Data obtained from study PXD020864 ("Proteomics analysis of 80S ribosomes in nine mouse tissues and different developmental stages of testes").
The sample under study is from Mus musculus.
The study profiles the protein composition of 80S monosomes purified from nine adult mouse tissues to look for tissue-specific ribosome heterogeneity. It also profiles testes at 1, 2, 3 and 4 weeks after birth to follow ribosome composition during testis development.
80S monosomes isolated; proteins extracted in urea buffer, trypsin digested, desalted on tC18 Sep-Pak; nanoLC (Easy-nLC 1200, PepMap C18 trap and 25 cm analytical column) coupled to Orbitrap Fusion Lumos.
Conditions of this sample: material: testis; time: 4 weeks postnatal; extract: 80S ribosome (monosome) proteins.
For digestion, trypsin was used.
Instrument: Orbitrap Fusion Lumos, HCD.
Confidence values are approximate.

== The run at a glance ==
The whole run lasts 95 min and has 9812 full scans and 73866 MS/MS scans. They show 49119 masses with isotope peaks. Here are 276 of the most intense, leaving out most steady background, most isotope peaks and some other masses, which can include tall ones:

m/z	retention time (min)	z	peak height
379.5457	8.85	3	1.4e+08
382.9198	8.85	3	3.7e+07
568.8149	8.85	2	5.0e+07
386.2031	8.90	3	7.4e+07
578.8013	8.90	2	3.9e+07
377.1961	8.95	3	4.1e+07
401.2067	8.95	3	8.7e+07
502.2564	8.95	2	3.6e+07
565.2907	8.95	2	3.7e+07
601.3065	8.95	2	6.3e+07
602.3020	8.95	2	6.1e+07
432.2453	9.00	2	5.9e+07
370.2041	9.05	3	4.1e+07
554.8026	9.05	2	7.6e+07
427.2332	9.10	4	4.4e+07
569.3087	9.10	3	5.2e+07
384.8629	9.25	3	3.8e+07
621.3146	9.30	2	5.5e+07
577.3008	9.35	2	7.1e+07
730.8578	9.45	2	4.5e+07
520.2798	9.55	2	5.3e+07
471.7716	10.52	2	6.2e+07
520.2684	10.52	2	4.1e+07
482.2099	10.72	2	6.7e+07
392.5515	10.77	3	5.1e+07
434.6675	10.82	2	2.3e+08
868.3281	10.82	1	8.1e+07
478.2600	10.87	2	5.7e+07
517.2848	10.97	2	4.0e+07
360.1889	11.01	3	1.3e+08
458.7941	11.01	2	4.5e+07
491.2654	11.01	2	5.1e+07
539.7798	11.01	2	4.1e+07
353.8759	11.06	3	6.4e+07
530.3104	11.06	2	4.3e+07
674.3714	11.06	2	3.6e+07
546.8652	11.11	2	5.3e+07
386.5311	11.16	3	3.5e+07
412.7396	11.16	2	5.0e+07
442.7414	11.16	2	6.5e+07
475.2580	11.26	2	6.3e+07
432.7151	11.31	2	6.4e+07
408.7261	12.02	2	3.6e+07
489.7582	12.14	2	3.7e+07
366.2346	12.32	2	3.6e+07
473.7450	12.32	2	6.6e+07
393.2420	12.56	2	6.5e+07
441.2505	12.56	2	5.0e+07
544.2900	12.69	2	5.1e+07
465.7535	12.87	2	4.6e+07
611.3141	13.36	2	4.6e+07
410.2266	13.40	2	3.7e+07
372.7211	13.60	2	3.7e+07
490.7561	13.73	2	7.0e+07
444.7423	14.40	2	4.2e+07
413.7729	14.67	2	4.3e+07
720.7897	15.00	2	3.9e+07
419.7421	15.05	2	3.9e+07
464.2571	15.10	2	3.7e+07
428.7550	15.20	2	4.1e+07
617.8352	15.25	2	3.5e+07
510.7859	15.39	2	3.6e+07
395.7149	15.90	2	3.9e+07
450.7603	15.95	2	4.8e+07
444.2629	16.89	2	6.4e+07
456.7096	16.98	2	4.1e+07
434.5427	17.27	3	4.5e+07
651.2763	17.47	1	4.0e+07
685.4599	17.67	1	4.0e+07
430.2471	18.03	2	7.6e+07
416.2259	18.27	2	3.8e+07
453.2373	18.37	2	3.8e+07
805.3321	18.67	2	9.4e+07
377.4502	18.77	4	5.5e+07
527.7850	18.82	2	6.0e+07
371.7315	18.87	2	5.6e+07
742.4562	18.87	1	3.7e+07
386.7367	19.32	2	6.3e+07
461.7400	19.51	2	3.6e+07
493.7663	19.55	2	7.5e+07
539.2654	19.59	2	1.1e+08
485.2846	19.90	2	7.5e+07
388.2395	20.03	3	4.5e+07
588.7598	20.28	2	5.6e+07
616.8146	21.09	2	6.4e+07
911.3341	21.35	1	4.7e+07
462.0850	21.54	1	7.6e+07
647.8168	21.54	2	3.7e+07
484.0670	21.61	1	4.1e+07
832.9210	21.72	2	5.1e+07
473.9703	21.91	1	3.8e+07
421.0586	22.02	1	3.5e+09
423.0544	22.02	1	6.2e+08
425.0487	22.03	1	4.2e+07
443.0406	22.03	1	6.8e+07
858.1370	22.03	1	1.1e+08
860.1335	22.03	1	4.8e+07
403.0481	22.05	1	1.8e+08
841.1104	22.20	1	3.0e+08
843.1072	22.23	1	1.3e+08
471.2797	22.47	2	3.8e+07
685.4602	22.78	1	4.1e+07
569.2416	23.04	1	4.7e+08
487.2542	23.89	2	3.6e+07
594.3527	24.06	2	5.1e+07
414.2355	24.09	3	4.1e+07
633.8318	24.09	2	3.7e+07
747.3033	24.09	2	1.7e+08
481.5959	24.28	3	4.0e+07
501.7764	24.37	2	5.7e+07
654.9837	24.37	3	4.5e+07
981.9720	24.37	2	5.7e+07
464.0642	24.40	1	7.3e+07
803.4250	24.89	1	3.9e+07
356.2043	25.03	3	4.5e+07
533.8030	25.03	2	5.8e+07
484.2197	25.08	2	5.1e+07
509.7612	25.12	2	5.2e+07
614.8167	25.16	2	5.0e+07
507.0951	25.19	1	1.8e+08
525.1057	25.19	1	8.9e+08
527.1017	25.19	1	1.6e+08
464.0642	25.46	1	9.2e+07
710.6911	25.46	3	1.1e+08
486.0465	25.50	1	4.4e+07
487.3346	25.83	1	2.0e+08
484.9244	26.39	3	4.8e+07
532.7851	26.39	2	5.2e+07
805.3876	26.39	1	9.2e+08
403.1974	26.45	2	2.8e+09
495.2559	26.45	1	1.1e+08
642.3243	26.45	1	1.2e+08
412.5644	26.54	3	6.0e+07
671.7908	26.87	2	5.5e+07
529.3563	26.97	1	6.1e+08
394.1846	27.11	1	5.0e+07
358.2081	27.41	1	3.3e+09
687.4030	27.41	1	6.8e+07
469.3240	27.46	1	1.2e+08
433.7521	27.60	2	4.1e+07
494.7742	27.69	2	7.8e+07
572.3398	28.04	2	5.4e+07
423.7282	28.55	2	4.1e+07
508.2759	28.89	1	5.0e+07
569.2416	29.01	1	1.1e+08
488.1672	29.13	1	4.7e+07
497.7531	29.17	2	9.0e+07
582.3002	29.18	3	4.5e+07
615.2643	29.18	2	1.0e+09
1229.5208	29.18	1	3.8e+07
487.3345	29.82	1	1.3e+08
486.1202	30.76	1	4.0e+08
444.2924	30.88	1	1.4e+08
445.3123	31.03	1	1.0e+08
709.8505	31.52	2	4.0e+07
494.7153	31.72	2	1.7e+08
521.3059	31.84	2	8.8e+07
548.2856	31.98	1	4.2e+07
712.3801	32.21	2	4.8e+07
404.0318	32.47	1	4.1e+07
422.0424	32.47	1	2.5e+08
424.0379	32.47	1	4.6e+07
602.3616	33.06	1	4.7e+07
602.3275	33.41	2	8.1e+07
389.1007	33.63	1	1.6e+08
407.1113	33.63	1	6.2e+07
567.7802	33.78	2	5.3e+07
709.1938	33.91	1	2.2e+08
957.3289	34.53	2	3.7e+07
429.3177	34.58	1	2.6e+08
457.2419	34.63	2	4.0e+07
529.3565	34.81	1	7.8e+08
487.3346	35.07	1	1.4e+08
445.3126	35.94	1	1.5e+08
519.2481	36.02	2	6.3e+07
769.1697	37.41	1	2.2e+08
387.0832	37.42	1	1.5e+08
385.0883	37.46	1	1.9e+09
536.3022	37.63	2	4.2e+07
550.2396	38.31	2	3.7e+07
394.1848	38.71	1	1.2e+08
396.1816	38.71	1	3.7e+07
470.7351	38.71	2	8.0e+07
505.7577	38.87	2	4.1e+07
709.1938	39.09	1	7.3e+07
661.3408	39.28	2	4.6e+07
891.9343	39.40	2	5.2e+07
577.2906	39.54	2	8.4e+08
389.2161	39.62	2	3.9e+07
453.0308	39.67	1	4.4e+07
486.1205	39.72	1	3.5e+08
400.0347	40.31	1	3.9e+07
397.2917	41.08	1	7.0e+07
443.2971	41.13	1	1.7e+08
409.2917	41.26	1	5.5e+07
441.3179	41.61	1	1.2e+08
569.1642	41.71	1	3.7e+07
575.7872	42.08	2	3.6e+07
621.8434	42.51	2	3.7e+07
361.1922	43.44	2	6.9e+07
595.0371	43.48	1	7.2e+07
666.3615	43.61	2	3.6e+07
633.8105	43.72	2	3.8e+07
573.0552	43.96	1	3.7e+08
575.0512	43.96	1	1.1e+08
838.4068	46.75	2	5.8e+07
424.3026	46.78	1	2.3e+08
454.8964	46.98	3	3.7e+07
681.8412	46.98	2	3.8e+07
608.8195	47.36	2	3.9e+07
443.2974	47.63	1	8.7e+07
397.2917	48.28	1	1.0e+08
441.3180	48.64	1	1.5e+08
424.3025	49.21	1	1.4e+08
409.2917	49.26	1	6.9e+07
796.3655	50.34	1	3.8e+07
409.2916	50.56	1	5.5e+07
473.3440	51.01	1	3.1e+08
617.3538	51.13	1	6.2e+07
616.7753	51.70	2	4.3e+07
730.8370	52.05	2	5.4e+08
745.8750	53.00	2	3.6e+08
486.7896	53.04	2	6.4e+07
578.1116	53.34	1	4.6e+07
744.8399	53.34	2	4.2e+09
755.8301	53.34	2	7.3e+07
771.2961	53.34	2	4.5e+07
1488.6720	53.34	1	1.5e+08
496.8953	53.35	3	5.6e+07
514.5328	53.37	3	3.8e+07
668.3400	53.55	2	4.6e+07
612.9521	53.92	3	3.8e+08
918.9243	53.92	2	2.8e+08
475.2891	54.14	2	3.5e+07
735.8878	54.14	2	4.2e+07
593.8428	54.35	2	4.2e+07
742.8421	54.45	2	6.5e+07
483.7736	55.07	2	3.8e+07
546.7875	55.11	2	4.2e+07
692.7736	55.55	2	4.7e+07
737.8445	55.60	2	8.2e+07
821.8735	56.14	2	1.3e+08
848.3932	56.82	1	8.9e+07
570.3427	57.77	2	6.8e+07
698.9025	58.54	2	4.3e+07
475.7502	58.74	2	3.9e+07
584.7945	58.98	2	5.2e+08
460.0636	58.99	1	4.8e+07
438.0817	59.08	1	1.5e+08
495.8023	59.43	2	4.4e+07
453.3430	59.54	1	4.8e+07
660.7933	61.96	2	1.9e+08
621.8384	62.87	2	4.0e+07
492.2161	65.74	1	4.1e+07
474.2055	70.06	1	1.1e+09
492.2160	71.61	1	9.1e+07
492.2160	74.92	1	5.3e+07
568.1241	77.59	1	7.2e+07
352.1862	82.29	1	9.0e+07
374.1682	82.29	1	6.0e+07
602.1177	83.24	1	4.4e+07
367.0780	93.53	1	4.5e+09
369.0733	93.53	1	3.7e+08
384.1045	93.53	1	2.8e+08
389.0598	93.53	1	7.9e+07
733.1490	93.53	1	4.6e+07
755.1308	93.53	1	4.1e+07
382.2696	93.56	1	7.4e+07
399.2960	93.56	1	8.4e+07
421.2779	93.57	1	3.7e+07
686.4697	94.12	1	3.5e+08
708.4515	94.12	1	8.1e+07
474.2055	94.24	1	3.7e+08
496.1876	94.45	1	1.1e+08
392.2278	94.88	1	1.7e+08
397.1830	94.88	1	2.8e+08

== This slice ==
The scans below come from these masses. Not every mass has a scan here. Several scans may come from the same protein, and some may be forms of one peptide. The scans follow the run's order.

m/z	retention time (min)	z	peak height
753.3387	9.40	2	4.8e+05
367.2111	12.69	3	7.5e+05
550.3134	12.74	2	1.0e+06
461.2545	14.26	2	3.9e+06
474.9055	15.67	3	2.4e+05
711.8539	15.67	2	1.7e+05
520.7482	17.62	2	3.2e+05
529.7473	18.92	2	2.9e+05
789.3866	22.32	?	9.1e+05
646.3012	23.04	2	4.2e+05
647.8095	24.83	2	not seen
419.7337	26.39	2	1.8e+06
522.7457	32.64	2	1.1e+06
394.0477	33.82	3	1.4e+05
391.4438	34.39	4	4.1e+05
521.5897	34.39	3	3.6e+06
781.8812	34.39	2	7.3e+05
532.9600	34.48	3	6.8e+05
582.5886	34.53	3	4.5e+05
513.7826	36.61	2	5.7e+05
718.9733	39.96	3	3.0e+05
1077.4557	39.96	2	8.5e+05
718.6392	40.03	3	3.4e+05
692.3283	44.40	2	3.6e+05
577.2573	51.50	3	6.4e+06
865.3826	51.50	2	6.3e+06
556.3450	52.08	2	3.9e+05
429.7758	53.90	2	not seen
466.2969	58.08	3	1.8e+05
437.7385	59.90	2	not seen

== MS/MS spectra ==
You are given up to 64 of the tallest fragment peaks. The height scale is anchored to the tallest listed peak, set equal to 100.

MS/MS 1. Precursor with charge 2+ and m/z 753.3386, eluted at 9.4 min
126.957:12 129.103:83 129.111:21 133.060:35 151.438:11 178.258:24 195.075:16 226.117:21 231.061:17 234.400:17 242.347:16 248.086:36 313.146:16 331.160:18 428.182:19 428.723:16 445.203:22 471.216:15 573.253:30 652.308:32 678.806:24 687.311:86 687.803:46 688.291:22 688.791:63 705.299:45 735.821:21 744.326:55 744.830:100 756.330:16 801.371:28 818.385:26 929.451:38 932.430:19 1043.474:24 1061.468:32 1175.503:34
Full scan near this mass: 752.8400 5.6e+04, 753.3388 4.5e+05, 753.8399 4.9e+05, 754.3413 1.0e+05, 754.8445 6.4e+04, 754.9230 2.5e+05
Interpreted peaks: precursor-NH3++ (744.83), b12++ (687.31), precursor-H2O++ (744.33), y6 (705.30), b8 (929.45), y2 (248.09), y1 (133.06), y10 (1175.50), y9 (1061.47), y11++ (652.31), b7 (801.37), y7 (818.39), y9-H2O (1043.47), b12-NH3++ (678.81), b6 (688.29), b4 (445.20), b4-NH3 (428.18), y8 (932.43), b3 (331.16), y2-NH3 (231.06), b3-H2O (313.15), int(NENL) (471.22)
Sequences that fit: {"SDKNENLKEEADN": 0.99}
Protein: Sperm surface protein Sp17 (Spa17, Q62252)

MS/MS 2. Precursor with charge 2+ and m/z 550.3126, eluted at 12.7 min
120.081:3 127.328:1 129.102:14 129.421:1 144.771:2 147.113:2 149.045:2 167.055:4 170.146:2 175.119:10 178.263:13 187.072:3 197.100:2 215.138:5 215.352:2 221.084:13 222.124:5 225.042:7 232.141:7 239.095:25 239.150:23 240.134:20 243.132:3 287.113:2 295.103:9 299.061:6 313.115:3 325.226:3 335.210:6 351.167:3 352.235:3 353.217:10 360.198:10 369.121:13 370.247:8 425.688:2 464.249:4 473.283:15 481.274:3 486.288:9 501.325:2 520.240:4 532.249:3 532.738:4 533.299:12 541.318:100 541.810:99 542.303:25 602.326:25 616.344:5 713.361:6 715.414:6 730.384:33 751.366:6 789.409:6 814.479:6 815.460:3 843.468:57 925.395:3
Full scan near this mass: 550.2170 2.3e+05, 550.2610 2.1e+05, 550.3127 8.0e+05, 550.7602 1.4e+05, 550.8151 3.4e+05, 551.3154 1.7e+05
Interpreted peaks: y7 (843.47), y6 (730.38), y5 (602.33), b2-H2O (239.15), b2-NH3 (240.13), y4 (473.28), b3-NH3 (353.22), y3 (360.20), y1 (175.12), y8++ (486.29), b3 (370.25), y2 (232.14), y6-NH3 (713.36), int(EL-CO) (215.14), b4-NH3 (481.27), int(EL) (243.13), b3-H2O (352.24)
Sequences that fit: {"QKLQELQGR": 0.99}
Protein: Apolipoprotein A-I (Apoa1, Q00623)

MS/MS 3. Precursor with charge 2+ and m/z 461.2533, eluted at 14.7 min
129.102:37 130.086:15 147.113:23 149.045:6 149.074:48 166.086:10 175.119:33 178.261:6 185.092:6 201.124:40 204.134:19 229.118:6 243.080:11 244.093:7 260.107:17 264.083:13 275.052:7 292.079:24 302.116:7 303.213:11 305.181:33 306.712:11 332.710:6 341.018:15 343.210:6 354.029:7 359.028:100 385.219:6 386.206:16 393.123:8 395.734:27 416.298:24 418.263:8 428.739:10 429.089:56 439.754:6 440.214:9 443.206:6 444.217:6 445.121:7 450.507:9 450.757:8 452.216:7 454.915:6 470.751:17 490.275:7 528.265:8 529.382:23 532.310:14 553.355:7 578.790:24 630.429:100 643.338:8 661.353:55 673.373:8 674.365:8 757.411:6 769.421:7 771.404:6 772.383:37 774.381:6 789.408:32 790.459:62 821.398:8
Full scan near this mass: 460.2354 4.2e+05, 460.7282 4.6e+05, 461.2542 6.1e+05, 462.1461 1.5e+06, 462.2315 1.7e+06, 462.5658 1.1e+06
Interpreted peaks: y5 (630.43), y6 (790.46), y1 (175.12), y6++ (395.73), b2 (292.08), y3 (416.30), y4 (529.38), a2 (264.08), y2 (303.21), y5-H2O++ (306.71), b3 (393.12)
Sequences that fit: {"MC[Carbamidomethyl]TIIKR": 0.99}
Protein: GTP-binding protein 4 (Gtpbp4, Q99ME9)
Probable second peptide in the scan: MQENITGK, 2+, precursor 460.73. Ions: y1 (147.11), y2 (204.13), b2 (260.11), y3 (305.18), y4 (418.26), y5 (532.31), y6 (661.35), y7 (789.41)

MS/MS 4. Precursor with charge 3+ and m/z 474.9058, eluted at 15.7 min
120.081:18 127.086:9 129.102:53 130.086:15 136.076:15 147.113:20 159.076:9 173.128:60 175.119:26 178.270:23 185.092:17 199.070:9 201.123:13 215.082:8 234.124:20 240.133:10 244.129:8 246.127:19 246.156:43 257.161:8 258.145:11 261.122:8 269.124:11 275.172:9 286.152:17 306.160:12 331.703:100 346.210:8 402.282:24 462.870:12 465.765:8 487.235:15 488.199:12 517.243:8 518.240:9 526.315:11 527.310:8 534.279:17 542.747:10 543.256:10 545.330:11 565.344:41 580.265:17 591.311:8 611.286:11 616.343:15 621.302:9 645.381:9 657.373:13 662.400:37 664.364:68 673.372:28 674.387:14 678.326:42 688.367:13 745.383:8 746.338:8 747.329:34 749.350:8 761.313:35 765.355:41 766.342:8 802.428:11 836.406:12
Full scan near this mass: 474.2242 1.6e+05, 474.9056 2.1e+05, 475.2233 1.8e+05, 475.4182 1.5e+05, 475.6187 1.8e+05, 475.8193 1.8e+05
Interpreted peaks: y5++ (331.70), y1-H2O (129.10), y4 (565.34), y5 (662.40), b6 (761.31), y3 (402.28), y1 (147.11), a2 (246.13), y1-NH3 (130.09), imm. Y (136.08), int(KDED) (488.20), b4 (517.24)
Sequences that fit: {"C[Carbamidomethyl]LKDEDPYVRK": 0.99}
Protein: AP-2 complex subunit beta (Ap2b1, Q9DBG3) (or a close relative)

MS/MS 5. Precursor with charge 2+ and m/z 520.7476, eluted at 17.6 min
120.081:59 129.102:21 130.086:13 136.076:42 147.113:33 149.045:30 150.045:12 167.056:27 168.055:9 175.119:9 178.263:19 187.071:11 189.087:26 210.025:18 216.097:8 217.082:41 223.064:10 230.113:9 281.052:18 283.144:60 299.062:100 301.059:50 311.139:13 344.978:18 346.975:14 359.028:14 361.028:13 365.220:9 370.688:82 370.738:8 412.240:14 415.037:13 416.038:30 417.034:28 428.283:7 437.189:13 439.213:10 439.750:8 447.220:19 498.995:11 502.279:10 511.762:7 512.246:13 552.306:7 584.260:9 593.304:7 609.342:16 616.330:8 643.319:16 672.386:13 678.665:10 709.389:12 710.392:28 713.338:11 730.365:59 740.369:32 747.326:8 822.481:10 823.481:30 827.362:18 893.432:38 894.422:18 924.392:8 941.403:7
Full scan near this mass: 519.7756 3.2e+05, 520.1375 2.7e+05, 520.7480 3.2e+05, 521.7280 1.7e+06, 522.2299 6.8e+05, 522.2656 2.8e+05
Interpreted peaks: a2 (283.14), y6 (730.37), imm. F (120.08), imm. Y (136.08), y7 (893.43), y1 (147.11), y1-H2O (129.10), y7++ (447.22), b2 (311.14), precursor-NH3++ (512.25), y1-NH3 (130.09), int(NNHA) (437.19), y6-NH3 (713.34), y4 (502.28), y3 (365.22), b6 (747.33), y5 (616.33)
Sequences that fit: {"FYNNHAFK": 0.90}
Protein: Sperm surface protein Sp17 (Spa17, Q62252)

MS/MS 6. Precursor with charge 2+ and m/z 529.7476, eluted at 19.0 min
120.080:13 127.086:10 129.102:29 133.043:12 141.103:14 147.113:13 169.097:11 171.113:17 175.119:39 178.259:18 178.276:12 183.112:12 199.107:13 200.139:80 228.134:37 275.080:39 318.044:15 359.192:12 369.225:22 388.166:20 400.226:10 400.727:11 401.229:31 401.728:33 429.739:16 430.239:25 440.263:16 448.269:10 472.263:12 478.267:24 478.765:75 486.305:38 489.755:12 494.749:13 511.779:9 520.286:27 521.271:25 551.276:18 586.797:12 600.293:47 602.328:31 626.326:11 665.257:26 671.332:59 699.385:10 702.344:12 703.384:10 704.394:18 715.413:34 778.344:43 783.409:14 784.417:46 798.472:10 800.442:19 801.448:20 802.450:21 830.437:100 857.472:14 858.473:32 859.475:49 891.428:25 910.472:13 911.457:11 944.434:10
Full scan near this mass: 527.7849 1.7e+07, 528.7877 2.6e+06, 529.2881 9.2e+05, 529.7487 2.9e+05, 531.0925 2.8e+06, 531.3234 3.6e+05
Interpreted peaks: y6 (671.33), y5 (600.29), y7 (784.42), b2 (275.08), y1 (175.12), y3 (369.23), b3 (388.17), y4 (440.26), a1 (133.04)
Sequences that fit: {"C[Carbamidomethyl]NLAC[Carbamidomethyl]APPR": 0.99}
Protein: Large proline-rich protein BAG6 (Bag6, Q9Z1R2)

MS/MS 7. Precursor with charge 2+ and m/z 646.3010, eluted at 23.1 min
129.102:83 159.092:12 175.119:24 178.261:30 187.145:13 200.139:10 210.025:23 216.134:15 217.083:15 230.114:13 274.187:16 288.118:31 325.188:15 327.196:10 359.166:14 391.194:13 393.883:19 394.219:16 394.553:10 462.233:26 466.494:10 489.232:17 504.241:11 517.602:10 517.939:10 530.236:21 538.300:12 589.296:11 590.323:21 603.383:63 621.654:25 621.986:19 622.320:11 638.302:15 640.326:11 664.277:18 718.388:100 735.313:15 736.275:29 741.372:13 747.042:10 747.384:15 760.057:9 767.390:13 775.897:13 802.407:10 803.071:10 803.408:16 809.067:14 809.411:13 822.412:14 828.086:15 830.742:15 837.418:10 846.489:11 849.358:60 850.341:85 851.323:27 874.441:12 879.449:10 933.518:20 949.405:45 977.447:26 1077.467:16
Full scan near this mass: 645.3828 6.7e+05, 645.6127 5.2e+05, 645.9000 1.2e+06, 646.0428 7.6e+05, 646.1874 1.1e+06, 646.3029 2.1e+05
Interpreted peaks: y7 (850.34), y8 (949.41), y1 (175.12), y9-H2O++ (530.24), y5 (664.28), y9 (1077.47), b3-H2O (325.19), y6 (735.31), a2 (187.15), y4 (504.24)
Sequences that fit: {"LTQVDAC[Carbamidomethyl]EEAR": 0.99}
Protein: Single-pass membrane and coiled-coil domain-containing protein 2 (Smco2, Q9DA21)

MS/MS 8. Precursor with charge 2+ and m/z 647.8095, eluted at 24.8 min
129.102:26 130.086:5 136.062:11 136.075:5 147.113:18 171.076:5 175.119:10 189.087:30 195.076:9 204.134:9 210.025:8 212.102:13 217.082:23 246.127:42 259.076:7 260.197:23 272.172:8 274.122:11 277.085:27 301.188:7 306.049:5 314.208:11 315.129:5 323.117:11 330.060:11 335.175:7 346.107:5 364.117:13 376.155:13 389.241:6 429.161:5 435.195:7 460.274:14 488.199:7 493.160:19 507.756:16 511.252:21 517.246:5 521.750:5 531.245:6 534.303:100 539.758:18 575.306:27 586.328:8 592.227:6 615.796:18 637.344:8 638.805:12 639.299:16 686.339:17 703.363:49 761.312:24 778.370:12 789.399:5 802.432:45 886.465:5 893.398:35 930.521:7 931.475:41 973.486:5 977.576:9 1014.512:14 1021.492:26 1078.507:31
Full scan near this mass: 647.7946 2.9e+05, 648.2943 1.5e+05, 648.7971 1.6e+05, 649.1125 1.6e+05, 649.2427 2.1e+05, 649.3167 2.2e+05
Relative to scan 4, the neutral mass is about 128.09 Da lighter. Recurring here: scan 4's b4 and b6. Moved by the same mass: that scan's y5 to 534.30 (y4 here).
Interpreted peaks: y4 (534.30), a2 (246.13), y7 (893.40), y8 (1021.49), b6 (761.31), y8++ (511.25), precursor-NH3++ (639.30), precursor-H2O++ (638.81), y6 (778.37), b2 (274.12), y1 (175.12), int(KDED) (488.20), b4 (517.25), b5-NH3++ (315.13), imm. Y (136.08)
Sequences that fit: {"C[Carbamidomethyl]LKDEDPYVR": 0.99}
Protein: AP-2 complex subunit beta (Ap2b1, Q9DBG3) (or a close relative)
Probable second peptide in the scan: SEM[Oxidation]EVQDAELK, 2+, precursor 647.79. Ions: y1 (147.11), b2 (217.08), y2 (260.20), b3 (364.12), y3 (389.24), y4 (460.27), b4 (493.16), y5 (575.31), b5 (592.23), y6 (703.36), y7 (802.43), y8 (931.48), y9 (1078.51)

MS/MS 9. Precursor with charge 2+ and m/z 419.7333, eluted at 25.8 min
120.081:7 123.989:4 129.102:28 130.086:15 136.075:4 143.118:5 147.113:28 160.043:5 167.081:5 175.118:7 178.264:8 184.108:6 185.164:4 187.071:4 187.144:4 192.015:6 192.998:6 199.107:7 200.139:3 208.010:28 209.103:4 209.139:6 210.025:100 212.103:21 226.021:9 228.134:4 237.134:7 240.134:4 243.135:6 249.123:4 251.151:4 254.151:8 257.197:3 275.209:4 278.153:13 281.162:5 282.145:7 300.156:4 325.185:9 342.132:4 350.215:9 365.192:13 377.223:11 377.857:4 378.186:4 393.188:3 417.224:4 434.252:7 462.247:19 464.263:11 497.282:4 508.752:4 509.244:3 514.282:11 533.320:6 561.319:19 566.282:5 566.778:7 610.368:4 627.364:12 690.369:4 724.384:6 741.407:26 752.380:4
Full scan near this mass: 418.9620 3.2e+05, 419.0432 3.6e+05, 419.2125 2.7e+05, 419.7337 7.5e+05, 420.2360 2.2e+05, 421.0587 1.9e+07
Interpreted peaks: y1 (147.11), y1-H2O (129.10), y6 (741.41), b2 (212.10), b5 (561.32), y1-NH3 (130.09), y2 (278.15), y5 (627.36), y4 (514.28), int(NLVH) (464.26), b3 (325.19), y6-NH3 (724.38), a5 (533.32), a2 (184.11), b5++ (281.16)
Sequences that fit: {"PNLVHMK": 0.40, "NPLVHMK": 0.30}
Two adjacent residues could be the other way round.

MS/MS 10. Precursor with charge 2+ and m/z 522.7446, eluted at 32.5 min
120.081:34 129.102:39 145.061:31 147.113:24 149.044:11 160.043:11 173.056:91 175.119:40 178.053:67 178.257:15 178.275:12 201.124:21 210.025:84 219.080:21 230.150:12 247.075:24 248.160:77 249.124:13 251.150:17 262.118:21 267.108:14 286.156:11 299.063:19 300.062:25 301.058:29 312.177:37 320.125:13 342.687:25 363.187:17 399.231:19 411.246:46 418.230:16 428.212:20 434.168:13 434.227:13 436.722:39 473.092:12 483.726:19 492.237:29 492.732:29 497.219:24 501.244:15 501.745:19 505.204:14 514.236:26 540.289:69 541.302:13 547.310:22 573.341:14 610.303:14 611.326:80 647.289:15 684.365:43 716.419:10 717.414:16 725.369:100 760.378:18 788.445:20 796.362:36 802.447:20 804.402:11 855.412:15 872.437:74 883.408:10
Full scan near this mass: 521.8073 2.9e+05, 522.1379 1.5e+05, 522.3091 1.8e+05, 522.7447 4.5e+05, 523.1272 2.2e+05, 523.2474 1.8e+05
Interpreted peaks: y6 (725.37), b1 (173.06), y5 (611.33), y7 (872.44), y4 (540.29), y3 (411.25), y1 (175.12), y7++ (436.72), y2 (312.18), imm. F (120.08), a1 (145.06), precursor-NH3++ (514.24), int(FN) (262.12), y7-NH3++ (428.21), y6++ (363.19), y7-NH3 (855.41), b4 (505.20), b3 (434.17), b2 (320.13)
Sequences that fit: {"[Carbamyl]-EFNAEVHR": 0.90}
Protein: Large ribosomal subunit protein uL18 (Rpl5, P47962)

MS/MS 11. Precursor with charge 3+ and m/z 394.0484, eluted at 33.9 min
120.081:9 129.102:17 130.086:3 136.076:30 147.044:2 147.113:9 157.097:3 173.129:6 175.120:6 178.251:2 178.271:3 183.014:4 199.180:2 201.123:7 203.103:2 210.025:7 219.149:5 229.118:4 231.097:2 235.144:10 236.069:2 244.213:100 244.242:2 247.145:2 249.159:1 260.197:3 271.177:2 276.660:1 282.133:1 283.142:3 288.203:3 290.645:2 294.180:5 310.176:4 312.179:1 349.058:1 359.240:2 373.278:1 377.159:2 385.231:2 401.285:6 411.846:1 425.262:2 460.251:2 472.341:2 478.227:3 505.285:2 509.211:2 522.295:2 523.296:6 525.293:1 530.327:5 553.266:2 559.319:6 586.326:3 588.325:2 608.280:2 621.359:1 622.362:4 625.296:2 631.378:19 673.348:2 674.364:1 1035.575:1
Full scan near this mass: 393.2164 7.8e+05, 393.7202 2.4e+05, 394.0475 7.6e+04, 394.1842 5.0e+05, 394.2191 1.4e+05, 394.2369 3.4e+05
Interpreted peaks: no assignments
Sequences that fit: no reliable match

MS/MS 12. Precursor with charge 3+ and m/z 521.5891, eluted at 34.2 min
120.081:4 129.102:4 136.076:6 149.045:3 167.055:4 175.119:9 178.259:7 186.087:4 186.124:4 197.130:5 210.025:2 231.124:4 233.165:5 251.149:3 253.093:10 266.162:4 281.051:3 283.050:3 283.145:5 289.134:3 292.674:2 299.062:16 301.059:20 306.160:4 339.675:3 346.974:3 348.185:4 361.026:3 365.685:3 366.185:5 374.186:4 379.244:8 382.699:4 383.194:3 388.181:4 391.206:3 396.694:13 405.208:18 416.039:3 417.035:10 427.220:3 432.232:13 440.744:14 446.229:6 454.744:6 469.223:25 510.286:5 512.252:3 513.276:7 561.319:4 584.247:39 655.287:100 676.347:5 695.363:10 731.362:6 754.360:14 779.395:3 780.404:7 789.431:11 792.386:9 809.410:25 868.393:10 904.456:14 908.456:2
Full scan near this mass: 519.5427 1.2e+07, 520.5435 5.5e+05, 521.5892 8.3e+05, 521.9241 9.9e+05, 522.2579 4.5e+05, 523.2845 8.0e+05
Interpreted peaks: y5 (655.29), y4 (584.25), y3 (469.22), b7 (809.41), b7++ (405.21), y6 (754.36), b7-NH3++ (396.69), y7 (868.39), b6 (695.36), b7-NH3 (792.39), y1 (175.12), b3 (379.24), imm. Y (136.08), b8-NH3++ (446.23), b8++ (454.74), b4 (510.29), b2 (266.16), y2 (306.16), int(GQ) (186.09), b6++ (348.19), y2-NH3 (289.13), b6-NH3++ (339.68), int(HI) (251.15)
Sequences that fit: {"KHIMGQNVADYMR": 0.99}
Protein: Large ribosomal subunit protein uL18 (Rpl5, P47962)
Probable second peptide in the scan: HDLDLIC[Carbamidomethyl]R, 2+, precursor 521.26. Ions: b2 (253.09), y4 (561.32), y5 (676.35), y6 (789.43), y7 (904.46)

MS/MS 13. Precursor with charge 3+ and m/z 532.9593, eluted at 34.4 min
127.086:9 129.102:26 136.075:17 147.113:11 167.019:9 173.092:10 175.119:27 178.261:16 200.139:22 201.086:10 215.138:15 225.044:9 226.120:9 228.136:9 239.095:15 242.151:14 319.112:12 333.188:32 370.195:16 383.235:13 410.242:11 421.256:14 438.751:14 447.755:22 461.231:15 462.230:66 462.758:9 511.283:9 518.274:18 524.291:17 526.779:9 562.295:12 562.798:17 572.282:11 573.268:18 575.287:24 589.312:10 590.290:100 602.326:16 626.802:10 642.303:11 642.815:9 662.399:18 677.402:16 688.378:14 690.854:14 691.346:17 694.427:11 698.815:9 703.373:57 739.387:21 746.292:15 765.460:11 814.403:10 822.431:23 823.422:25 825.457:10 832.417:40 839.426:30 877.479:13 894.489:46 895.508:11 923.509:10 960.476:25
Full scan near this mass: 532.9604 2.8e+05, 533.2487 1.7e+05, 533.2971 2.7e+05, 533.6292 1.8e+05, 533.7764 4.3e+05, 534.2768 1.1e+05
Interpreted peaks: y5 (590.29), y4 (462.23), y6 (703.37), y7 (832.42), y3 (333.19), y1 (175.12), y9 (960.48), b9++ (447.76), y5-NH3 (573.27), b7-NH3 (677.40), b9-H2O++ (438.75), int(LQ) (242.15), b9-NH3 (877.48), b8++ (383.24), b8 (765.46), y5-H2O (572.28), b7 (694.43), b4-NH3 (410.24), y7-H2O (814.40), int(AE-CO) (173.09), int(AE) (201.09)
Sequences that fit: {"QKVAPLGAELQESAR": 0.99}
Protein: Apolipoprotein A-I (Apoa1, Q00623)

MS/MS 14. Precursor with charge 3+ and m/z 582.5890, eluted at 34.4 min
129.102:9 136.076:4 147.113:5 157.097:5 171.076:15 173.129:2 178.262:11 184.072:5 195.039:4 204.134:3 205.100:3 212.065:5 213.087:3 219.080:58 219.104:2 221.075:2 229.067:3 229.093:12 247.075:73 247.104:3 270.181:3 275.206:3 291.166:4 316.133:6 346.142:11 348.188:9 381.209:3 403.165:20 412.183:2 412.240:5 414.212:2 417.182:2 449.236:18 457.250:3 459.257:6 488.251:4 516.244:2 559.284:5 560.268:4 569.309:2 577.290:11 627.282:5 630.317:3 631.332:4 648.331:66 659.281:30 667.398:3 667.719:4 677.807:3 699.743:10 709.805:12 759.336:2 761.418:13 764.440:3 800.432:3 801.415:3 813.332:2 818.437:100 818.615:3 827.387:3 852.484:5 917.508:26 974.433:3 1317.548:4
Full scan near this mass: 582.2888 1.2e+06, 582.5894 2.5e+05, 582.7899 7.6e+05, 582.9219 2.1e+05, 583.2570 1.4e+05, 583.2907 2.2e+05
Interpreted peaks: y10++ (659.28), y11++ (709.81), b2 (229.09), y1-H2O (129.10), y10-CH4SO++ (627.28), b2-NH3 (212.07), y1 (147.11), imm. Y (136.08), y10 (1317.55), y7 (974.43), y11-CH4SO++ (677.81), y6 (827.39), y2 (275.21), y4 (569.31), b4-NH3 (412.18), y12++ (759.34)
Sequences that fit: {"NNVTPDMM[Oxidation]EEMYKK": 0.85}
Protein: Large ribosomal subunit protein uL18 (Rpl5, P47962)
Probable second peptide in the scan: DMVGIAQTGSGK, 2+, precursor 582.29. Ions: y2 (204.13), b2 (247.08), y3 (291.17), b3 (346.14), y4 (348.19), b4 (403.17), y5 (449.24), b5 (516.24), y6 (577.29), y7 (648.33), y8 (761.42), y9 (818.44), y10 (917.51)

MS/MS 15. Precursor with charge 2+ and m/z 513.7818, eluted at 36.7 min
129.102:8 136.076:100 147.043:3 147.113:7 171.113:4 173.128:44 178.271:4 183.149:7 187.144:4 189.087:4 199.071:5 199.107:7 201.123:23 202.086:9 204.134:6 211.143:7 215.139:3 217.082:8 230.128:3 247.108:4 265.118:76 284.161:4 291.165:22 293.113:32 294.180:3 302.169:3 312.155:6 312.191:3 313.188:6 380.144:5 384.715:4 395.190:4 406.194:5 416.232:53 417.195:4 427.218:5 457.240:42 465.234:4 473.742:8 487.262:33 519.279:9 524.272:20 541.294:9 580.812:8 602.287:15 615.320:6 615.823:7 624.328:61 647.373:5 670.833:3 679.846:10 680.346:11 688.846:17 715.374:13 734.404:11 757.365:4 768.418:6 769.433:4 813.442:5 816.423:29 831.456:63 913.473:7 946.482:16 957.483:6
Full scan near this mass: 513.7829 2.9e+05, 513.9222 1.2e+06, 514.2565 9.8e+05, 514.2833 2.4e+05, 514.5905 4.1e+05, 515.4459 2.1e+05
Interpreted peaks: y8++ (457.24), y4 (487.26), y7 (816.42), y5 (602.29), y6 (715.37), a2 (183.15), y8 (913.47), b2 (211.14), b3 (312.19), b3-H2O (294.18)
Sequences that fit: {"LPTIDPNTR": 0.99}
Protein: GTP-binding protein 4 (Gtpbp4, Q99ME9)
Probable second peptide in the scan: YESLTDPSKLDSGK, 3+, precursor 513.92. Ions: y1 (147.11), y2 (204.13), y3 (291.17), b2 (293.11), b3 (380.14), y4 (406.19), y5 (519.28), y6 (647.37), y7 (734.40), y8 (831.46), y9 (946.48)

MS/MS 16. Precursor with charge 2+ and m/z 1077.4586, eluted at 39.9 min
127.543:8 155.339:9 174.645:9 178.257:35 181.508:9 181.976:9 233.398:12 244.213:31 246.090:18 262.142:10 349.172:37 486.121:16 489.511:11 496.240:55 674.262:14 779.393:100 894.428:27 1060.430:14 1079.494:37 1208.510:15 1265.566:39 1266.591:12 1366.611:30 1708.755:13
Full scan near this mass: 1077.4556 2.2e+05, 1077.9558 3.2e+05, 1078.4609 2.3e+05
Interpreted peaks: y7 (779.39), y4 (496.24), y12 (1265.57), y10 (1079.49), y3 (349.17), y13 (1366.61), y8 (894.43), b2 (246.09), b6 (674.26), y16 (1708.76), y2 (262.14)
Sequences that fit: {"MNAENNNTGEGQDPSVFSDK": 0.99}
Protein: Steroid 17-alpha-hydroxylase/17,20 lyase (Cyp17a1, P27786)

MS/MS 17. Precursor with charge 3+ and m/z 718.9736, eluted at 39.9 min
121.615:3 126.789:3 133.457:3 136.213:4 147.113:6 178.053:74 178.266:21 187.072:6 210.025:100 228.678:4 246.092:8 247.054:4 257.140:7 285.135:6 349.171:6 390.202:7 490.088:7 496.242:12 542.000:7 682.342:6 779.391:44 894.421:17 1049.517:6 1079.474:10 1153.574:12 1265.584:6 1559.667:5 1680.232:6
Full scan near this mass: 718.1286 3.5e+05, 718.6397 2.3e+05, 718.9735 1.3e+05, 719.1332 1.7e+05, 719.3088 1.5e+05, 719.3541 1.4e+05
Interpreted peaks: y7 (779.39), y8 (894.42), y4 (496.24), b2 (246.09), y7++ (390.20), y1 (147.11), y3 (349.17), y6 (682.34), y12 (1265.58)
Sequences that fit: {"MNAENNNTGEGQDPSVFSDK at M+1": 0.90}
Protein: Steroid 17-alpha-hydroxylase/17,20 lyase (Cyp17a1, P27786)

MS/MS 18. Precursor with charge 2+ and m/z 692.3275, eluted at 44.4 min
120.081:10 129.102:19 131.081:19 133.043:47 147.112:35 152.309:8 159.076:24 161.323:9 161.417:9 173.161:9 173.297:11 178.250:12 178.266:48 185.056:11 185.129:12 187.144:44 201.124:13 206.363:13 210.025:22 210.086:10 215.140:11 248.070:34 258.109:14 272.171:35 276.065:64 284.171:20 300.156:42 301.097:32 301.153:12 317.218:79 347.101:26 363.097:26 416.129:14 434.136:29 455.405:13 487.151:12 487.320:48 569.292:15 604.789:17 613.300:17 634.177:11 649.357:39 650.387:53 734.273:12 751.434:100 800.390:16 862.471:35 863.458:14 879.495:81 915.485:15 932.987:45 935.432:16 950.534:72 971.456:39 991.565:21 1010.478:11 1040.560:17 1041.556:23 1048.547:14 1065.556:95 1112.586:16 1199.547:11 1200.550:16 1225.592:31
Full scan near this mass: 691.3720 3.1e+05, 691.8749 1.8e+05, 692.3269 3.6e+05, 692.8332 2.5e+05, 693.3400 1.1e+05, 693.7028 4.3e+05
Interpreted peaks: y7 (751.43), y10 (1065.56), y8 (879.50), y3 (317.22), y9 (950.53), int(C[Carbamidomethyl]D) (276.07), y6 (650.39), y5 (487.32), imm. C(cam) (133.04), y1 (147.11), y8-NH3 (862.47), int(SC[Carbamidomethyl]) (248.07), b3-H2O (301.10), y11 (1225.59), b4 (434.14), int(C[Carbamidomethyl]DA) (347.10), int(SC[Carbamidomethyl]D) (363.10), b2 (159.08), a2 (131.08), y1-H2O (129.10), y11++ (613.30), y11-NH3++ (604.79), y10-NH3 (1048.55), b4-H2O (416.13), int(AQT) (301.15), b7 (734.27)
Sequences that fit: {"ASC[Carbamidomethyl]DAQTYGIGLK": 0.90}
Protein: Electron transfer flavoprotein-ubiquinone oxidoreductase, mitochondrial (Etfdh, Q921G7)

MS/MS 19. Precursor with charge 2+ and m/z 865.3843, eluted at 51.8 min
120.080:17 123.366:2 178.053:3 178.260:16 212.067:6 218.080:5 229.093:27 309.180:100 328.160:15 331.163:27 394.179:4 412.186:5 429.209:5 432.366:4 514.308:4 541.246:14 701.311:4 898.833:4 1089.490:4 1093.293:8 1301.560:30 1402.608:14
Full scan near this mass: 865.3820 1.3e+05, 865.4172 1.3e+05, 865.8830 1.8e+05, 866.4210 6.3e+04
Interpreted peaks: y10 (1301.56), b2 (229.09), b3 (328.16), y11 (1402.61), b2-NH3 (212.07), b4 (429.21), b4-NH3 (412.19), y8 (1089.49)
Sequences that fit: {"NNVTPDMMEEMYKK": 0.90}
Protein: Large ribosomal subunit protein uL18 (Rpl5, P47962)

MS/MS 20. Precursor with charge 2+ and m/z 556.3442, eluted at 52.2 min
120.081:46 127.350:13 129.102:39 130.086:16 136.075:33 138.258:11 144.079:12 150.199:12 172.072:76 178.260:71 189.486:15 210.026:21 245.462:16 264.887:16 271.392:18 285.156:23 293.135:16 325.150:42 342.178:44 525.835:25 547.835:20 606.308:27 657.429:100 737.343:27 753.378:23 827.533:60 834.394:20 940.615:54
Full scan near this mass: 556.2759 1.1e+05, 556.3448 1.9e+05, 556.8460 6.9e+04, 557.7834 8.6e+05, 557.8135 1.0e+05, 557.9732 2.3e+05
Interpreted peaks: y6 (657.43), b1 (172.07), y8 (827.53), y9 (940.62), b3 (342.18), b3-NH3 (325.15), y1-H2O (129.10), b2 (285.16), precursor-NH3++ (547.84), y1-NH3 (130.09), a1 (144.08)
Sequences that fit: {"[Carbamyl]-QLGLPTALKK": 0.40}
Protein: mRNA turnover protein 4 homolog (Mrto4, Q9D0I8), if the peptide is right

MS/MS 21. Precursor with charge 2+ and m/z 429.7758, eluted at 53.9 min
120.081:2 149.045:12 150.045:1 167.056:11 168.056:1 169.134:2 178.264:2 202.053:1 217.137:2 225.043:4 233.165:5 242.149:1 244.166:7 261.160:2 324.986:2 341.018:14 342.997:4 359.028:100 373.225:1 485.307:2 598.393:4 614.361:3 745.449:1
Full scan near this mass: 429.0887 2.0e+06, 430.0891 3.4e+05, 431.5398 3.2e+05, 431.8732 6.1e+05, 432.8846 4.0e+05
Interpreted peaks: y2 (244.17), a2 (233.17), y6 (598.39), b2 (261.16), imm. F (120.08), y5 (485.31)
Sequences that fit: {"LFIGAIPK": 0.90}
Protein: Probable RNA-binding protein 46 (Rbm46, P86049)

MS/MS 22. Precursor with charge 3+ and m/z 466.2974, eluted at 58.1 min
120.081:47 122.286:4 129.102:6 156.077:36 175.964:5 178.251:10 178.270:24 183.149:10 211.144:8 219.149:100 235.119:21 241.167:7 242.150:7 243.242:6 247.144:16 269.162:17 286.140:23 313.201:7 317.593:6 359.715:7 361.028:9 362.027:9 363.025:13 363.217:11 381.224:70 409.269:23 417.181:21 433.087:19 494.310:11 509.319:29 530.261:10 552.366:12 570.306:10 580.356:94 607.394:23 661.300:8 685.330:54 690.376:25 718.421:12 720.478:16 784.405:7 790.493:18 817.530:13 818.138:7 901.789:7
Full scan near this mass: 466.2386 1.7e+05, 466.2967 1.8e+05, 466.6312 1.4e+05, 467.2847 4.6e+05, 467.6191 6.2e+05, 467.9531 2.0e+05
Interpreted peaks: b5 (580.36), y3 (381.22), b4 (509.32), y5 (607.39), y7++ (409.27), b7 (790.49), y6 (720.48), y7 (817.53), a5 (552.37), y4 (494.31), y3-H2O (363.22), b2 (313.20), a1 (129.10)
Sequences that fit: {"[Carbamyl]-IRPVAPLLIPHK": 0.75}
Protein: Steroid 17-alpha-hydroxylase/17,20 lyase (Cyp17a1, P27786), if the peptide is right

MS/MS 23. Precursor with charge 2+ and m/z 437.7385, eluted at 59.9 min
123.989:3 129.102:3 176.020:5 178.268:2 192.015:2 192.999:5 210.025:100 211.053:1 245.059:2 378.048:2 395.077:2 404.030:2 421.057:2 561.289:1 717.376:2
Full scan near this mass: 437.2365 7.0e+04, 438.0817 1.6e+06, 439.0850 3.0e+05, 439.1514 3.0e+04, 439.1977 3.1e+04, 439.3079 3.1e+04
Interpreted peaks: a2 (129.10), y7 (717.38)
Sequences that fit: {"VGGELSPSK at M+1": 0.60}
Protein: Uncharacterized protein (Gm10619, Q3V0C4), if the peptide is right

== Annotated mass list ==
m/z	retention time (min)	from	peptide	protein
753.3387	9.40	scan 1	SDKNENLKEEADN	Spa17
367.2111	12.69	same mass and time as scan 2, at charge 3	QKLQELQGR	Apoa1
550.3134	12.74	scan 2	QKLQELQGR	Apoa1
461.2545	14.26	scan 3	MC[Carbamidomethyl]TIIKR	Gtpbp4
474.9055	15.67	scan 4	C[Carbamidomethyl]LKDEDPYVRK	Ap2b1 (or a close relative)
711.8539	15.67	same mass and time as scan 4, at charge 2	C[Carbamidomethyl]LKDEDPYVRK	Ap2b1 (or a close relative)
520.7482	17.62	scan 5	FYNNHAFK	Spa17
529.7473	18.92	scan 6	C[Carbamidomethyl]NLAC[Carbamidomethyl]APPR	Bag6
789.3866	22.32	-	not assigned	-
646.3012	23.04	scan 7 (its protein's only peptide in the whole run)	LTQVDAC[Carbamidomethyl]EEAR	Smco2 (rests on one peptide)
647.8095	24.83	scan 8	C[Carbamidomethyl]LKDEDPYVR	Ap2b1 (or a close relative)
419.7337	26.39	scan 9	PNLVHMK (only a guess)	-
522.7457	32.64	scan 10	[Carbamyl]-EFNAEVHR	Rpl5
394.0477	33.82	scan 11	not assigned	-
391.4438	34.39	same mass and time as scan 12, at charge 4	KHIMGQNVADYMR	Rpl5
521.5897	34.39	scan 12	KHIMGQNVADYMR	Rpl5
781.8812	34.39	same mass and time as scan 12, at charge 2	KHIMGQNVADYMR	Rpl5
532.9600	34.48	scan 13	QKVAPLGAELQESAR	Apoa1
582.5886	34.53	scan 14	NNVTPDMM[Oxidation]EEMYKK	Rpl5
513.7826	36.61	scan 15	LPTIDPNTR	Gtpbp4
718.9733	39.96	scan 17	MNAENNNTGEGQDPSVFSDK at M+1	Cyp17a1
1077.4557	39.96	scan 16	MNAENNNTGEGQDPSVFSDK	Cyp17a1
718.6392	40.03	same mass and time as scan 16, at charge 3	MNAENNNTGEGQDPSVFSDK	Cyp17a1
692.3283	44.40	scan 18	ASC[Carbamidomethyl]DAQTYGIGLK	Etfdh
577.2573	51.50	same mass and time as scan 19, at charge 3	NNVTPDMMEEMYKK	Rpl5
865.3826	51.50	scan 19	NNVTPDMMEEMYKK	Rpl5
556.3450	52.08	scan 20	[Carbamyl]-QLGLPTALKK (only a guess)	Mrto4, if the peptide is right
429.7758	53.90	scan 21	LFIGAIPK	Rbm46
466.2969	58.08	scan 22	[Carbamyl]-IRPVAPLLIPHK (uncertain)	Cyp17a1, if the peptide is right
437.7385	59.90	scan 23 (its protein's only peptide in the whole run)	VGGELSPSK at M+1 (uncertain)	Uncharacterized protein (Q3V0C4), if the peptide is right (rests on one peptide)

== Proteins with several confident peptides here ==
- Scans 1 and 5: 2 peptides of Sperm surface protein Sp17 (Spa17, Q62252). These scans cover residues 68-75 and 137-149 of its 149 residues.
- Scans 2 and 13: 2 peptides of Apolipoprotein A-I (Apoa1, Q00623). These scans cover residues 140-163 of its 264 residues.
- Scans 3 and 15: 2 peptides of GTP-binding protein 4 (Gtpbp4, Q99ME9). These scans cover residues 137-143 and 161-169 of its 634 residues.
- Scans 4 and 8: 2 peptides of AP-2 complex subunit beta (Ap2b1, Q9DBG3). These scans cover residues 129-139 of its 937 residues. Each could also come from a close relative.
- Scans 10, 12, 14 and 19: 3 peptides of Large ribosomal subunit protein uL18 (Rpl5, P47962). These scans cover residues 189-209 and 229-242 of its 297 residues.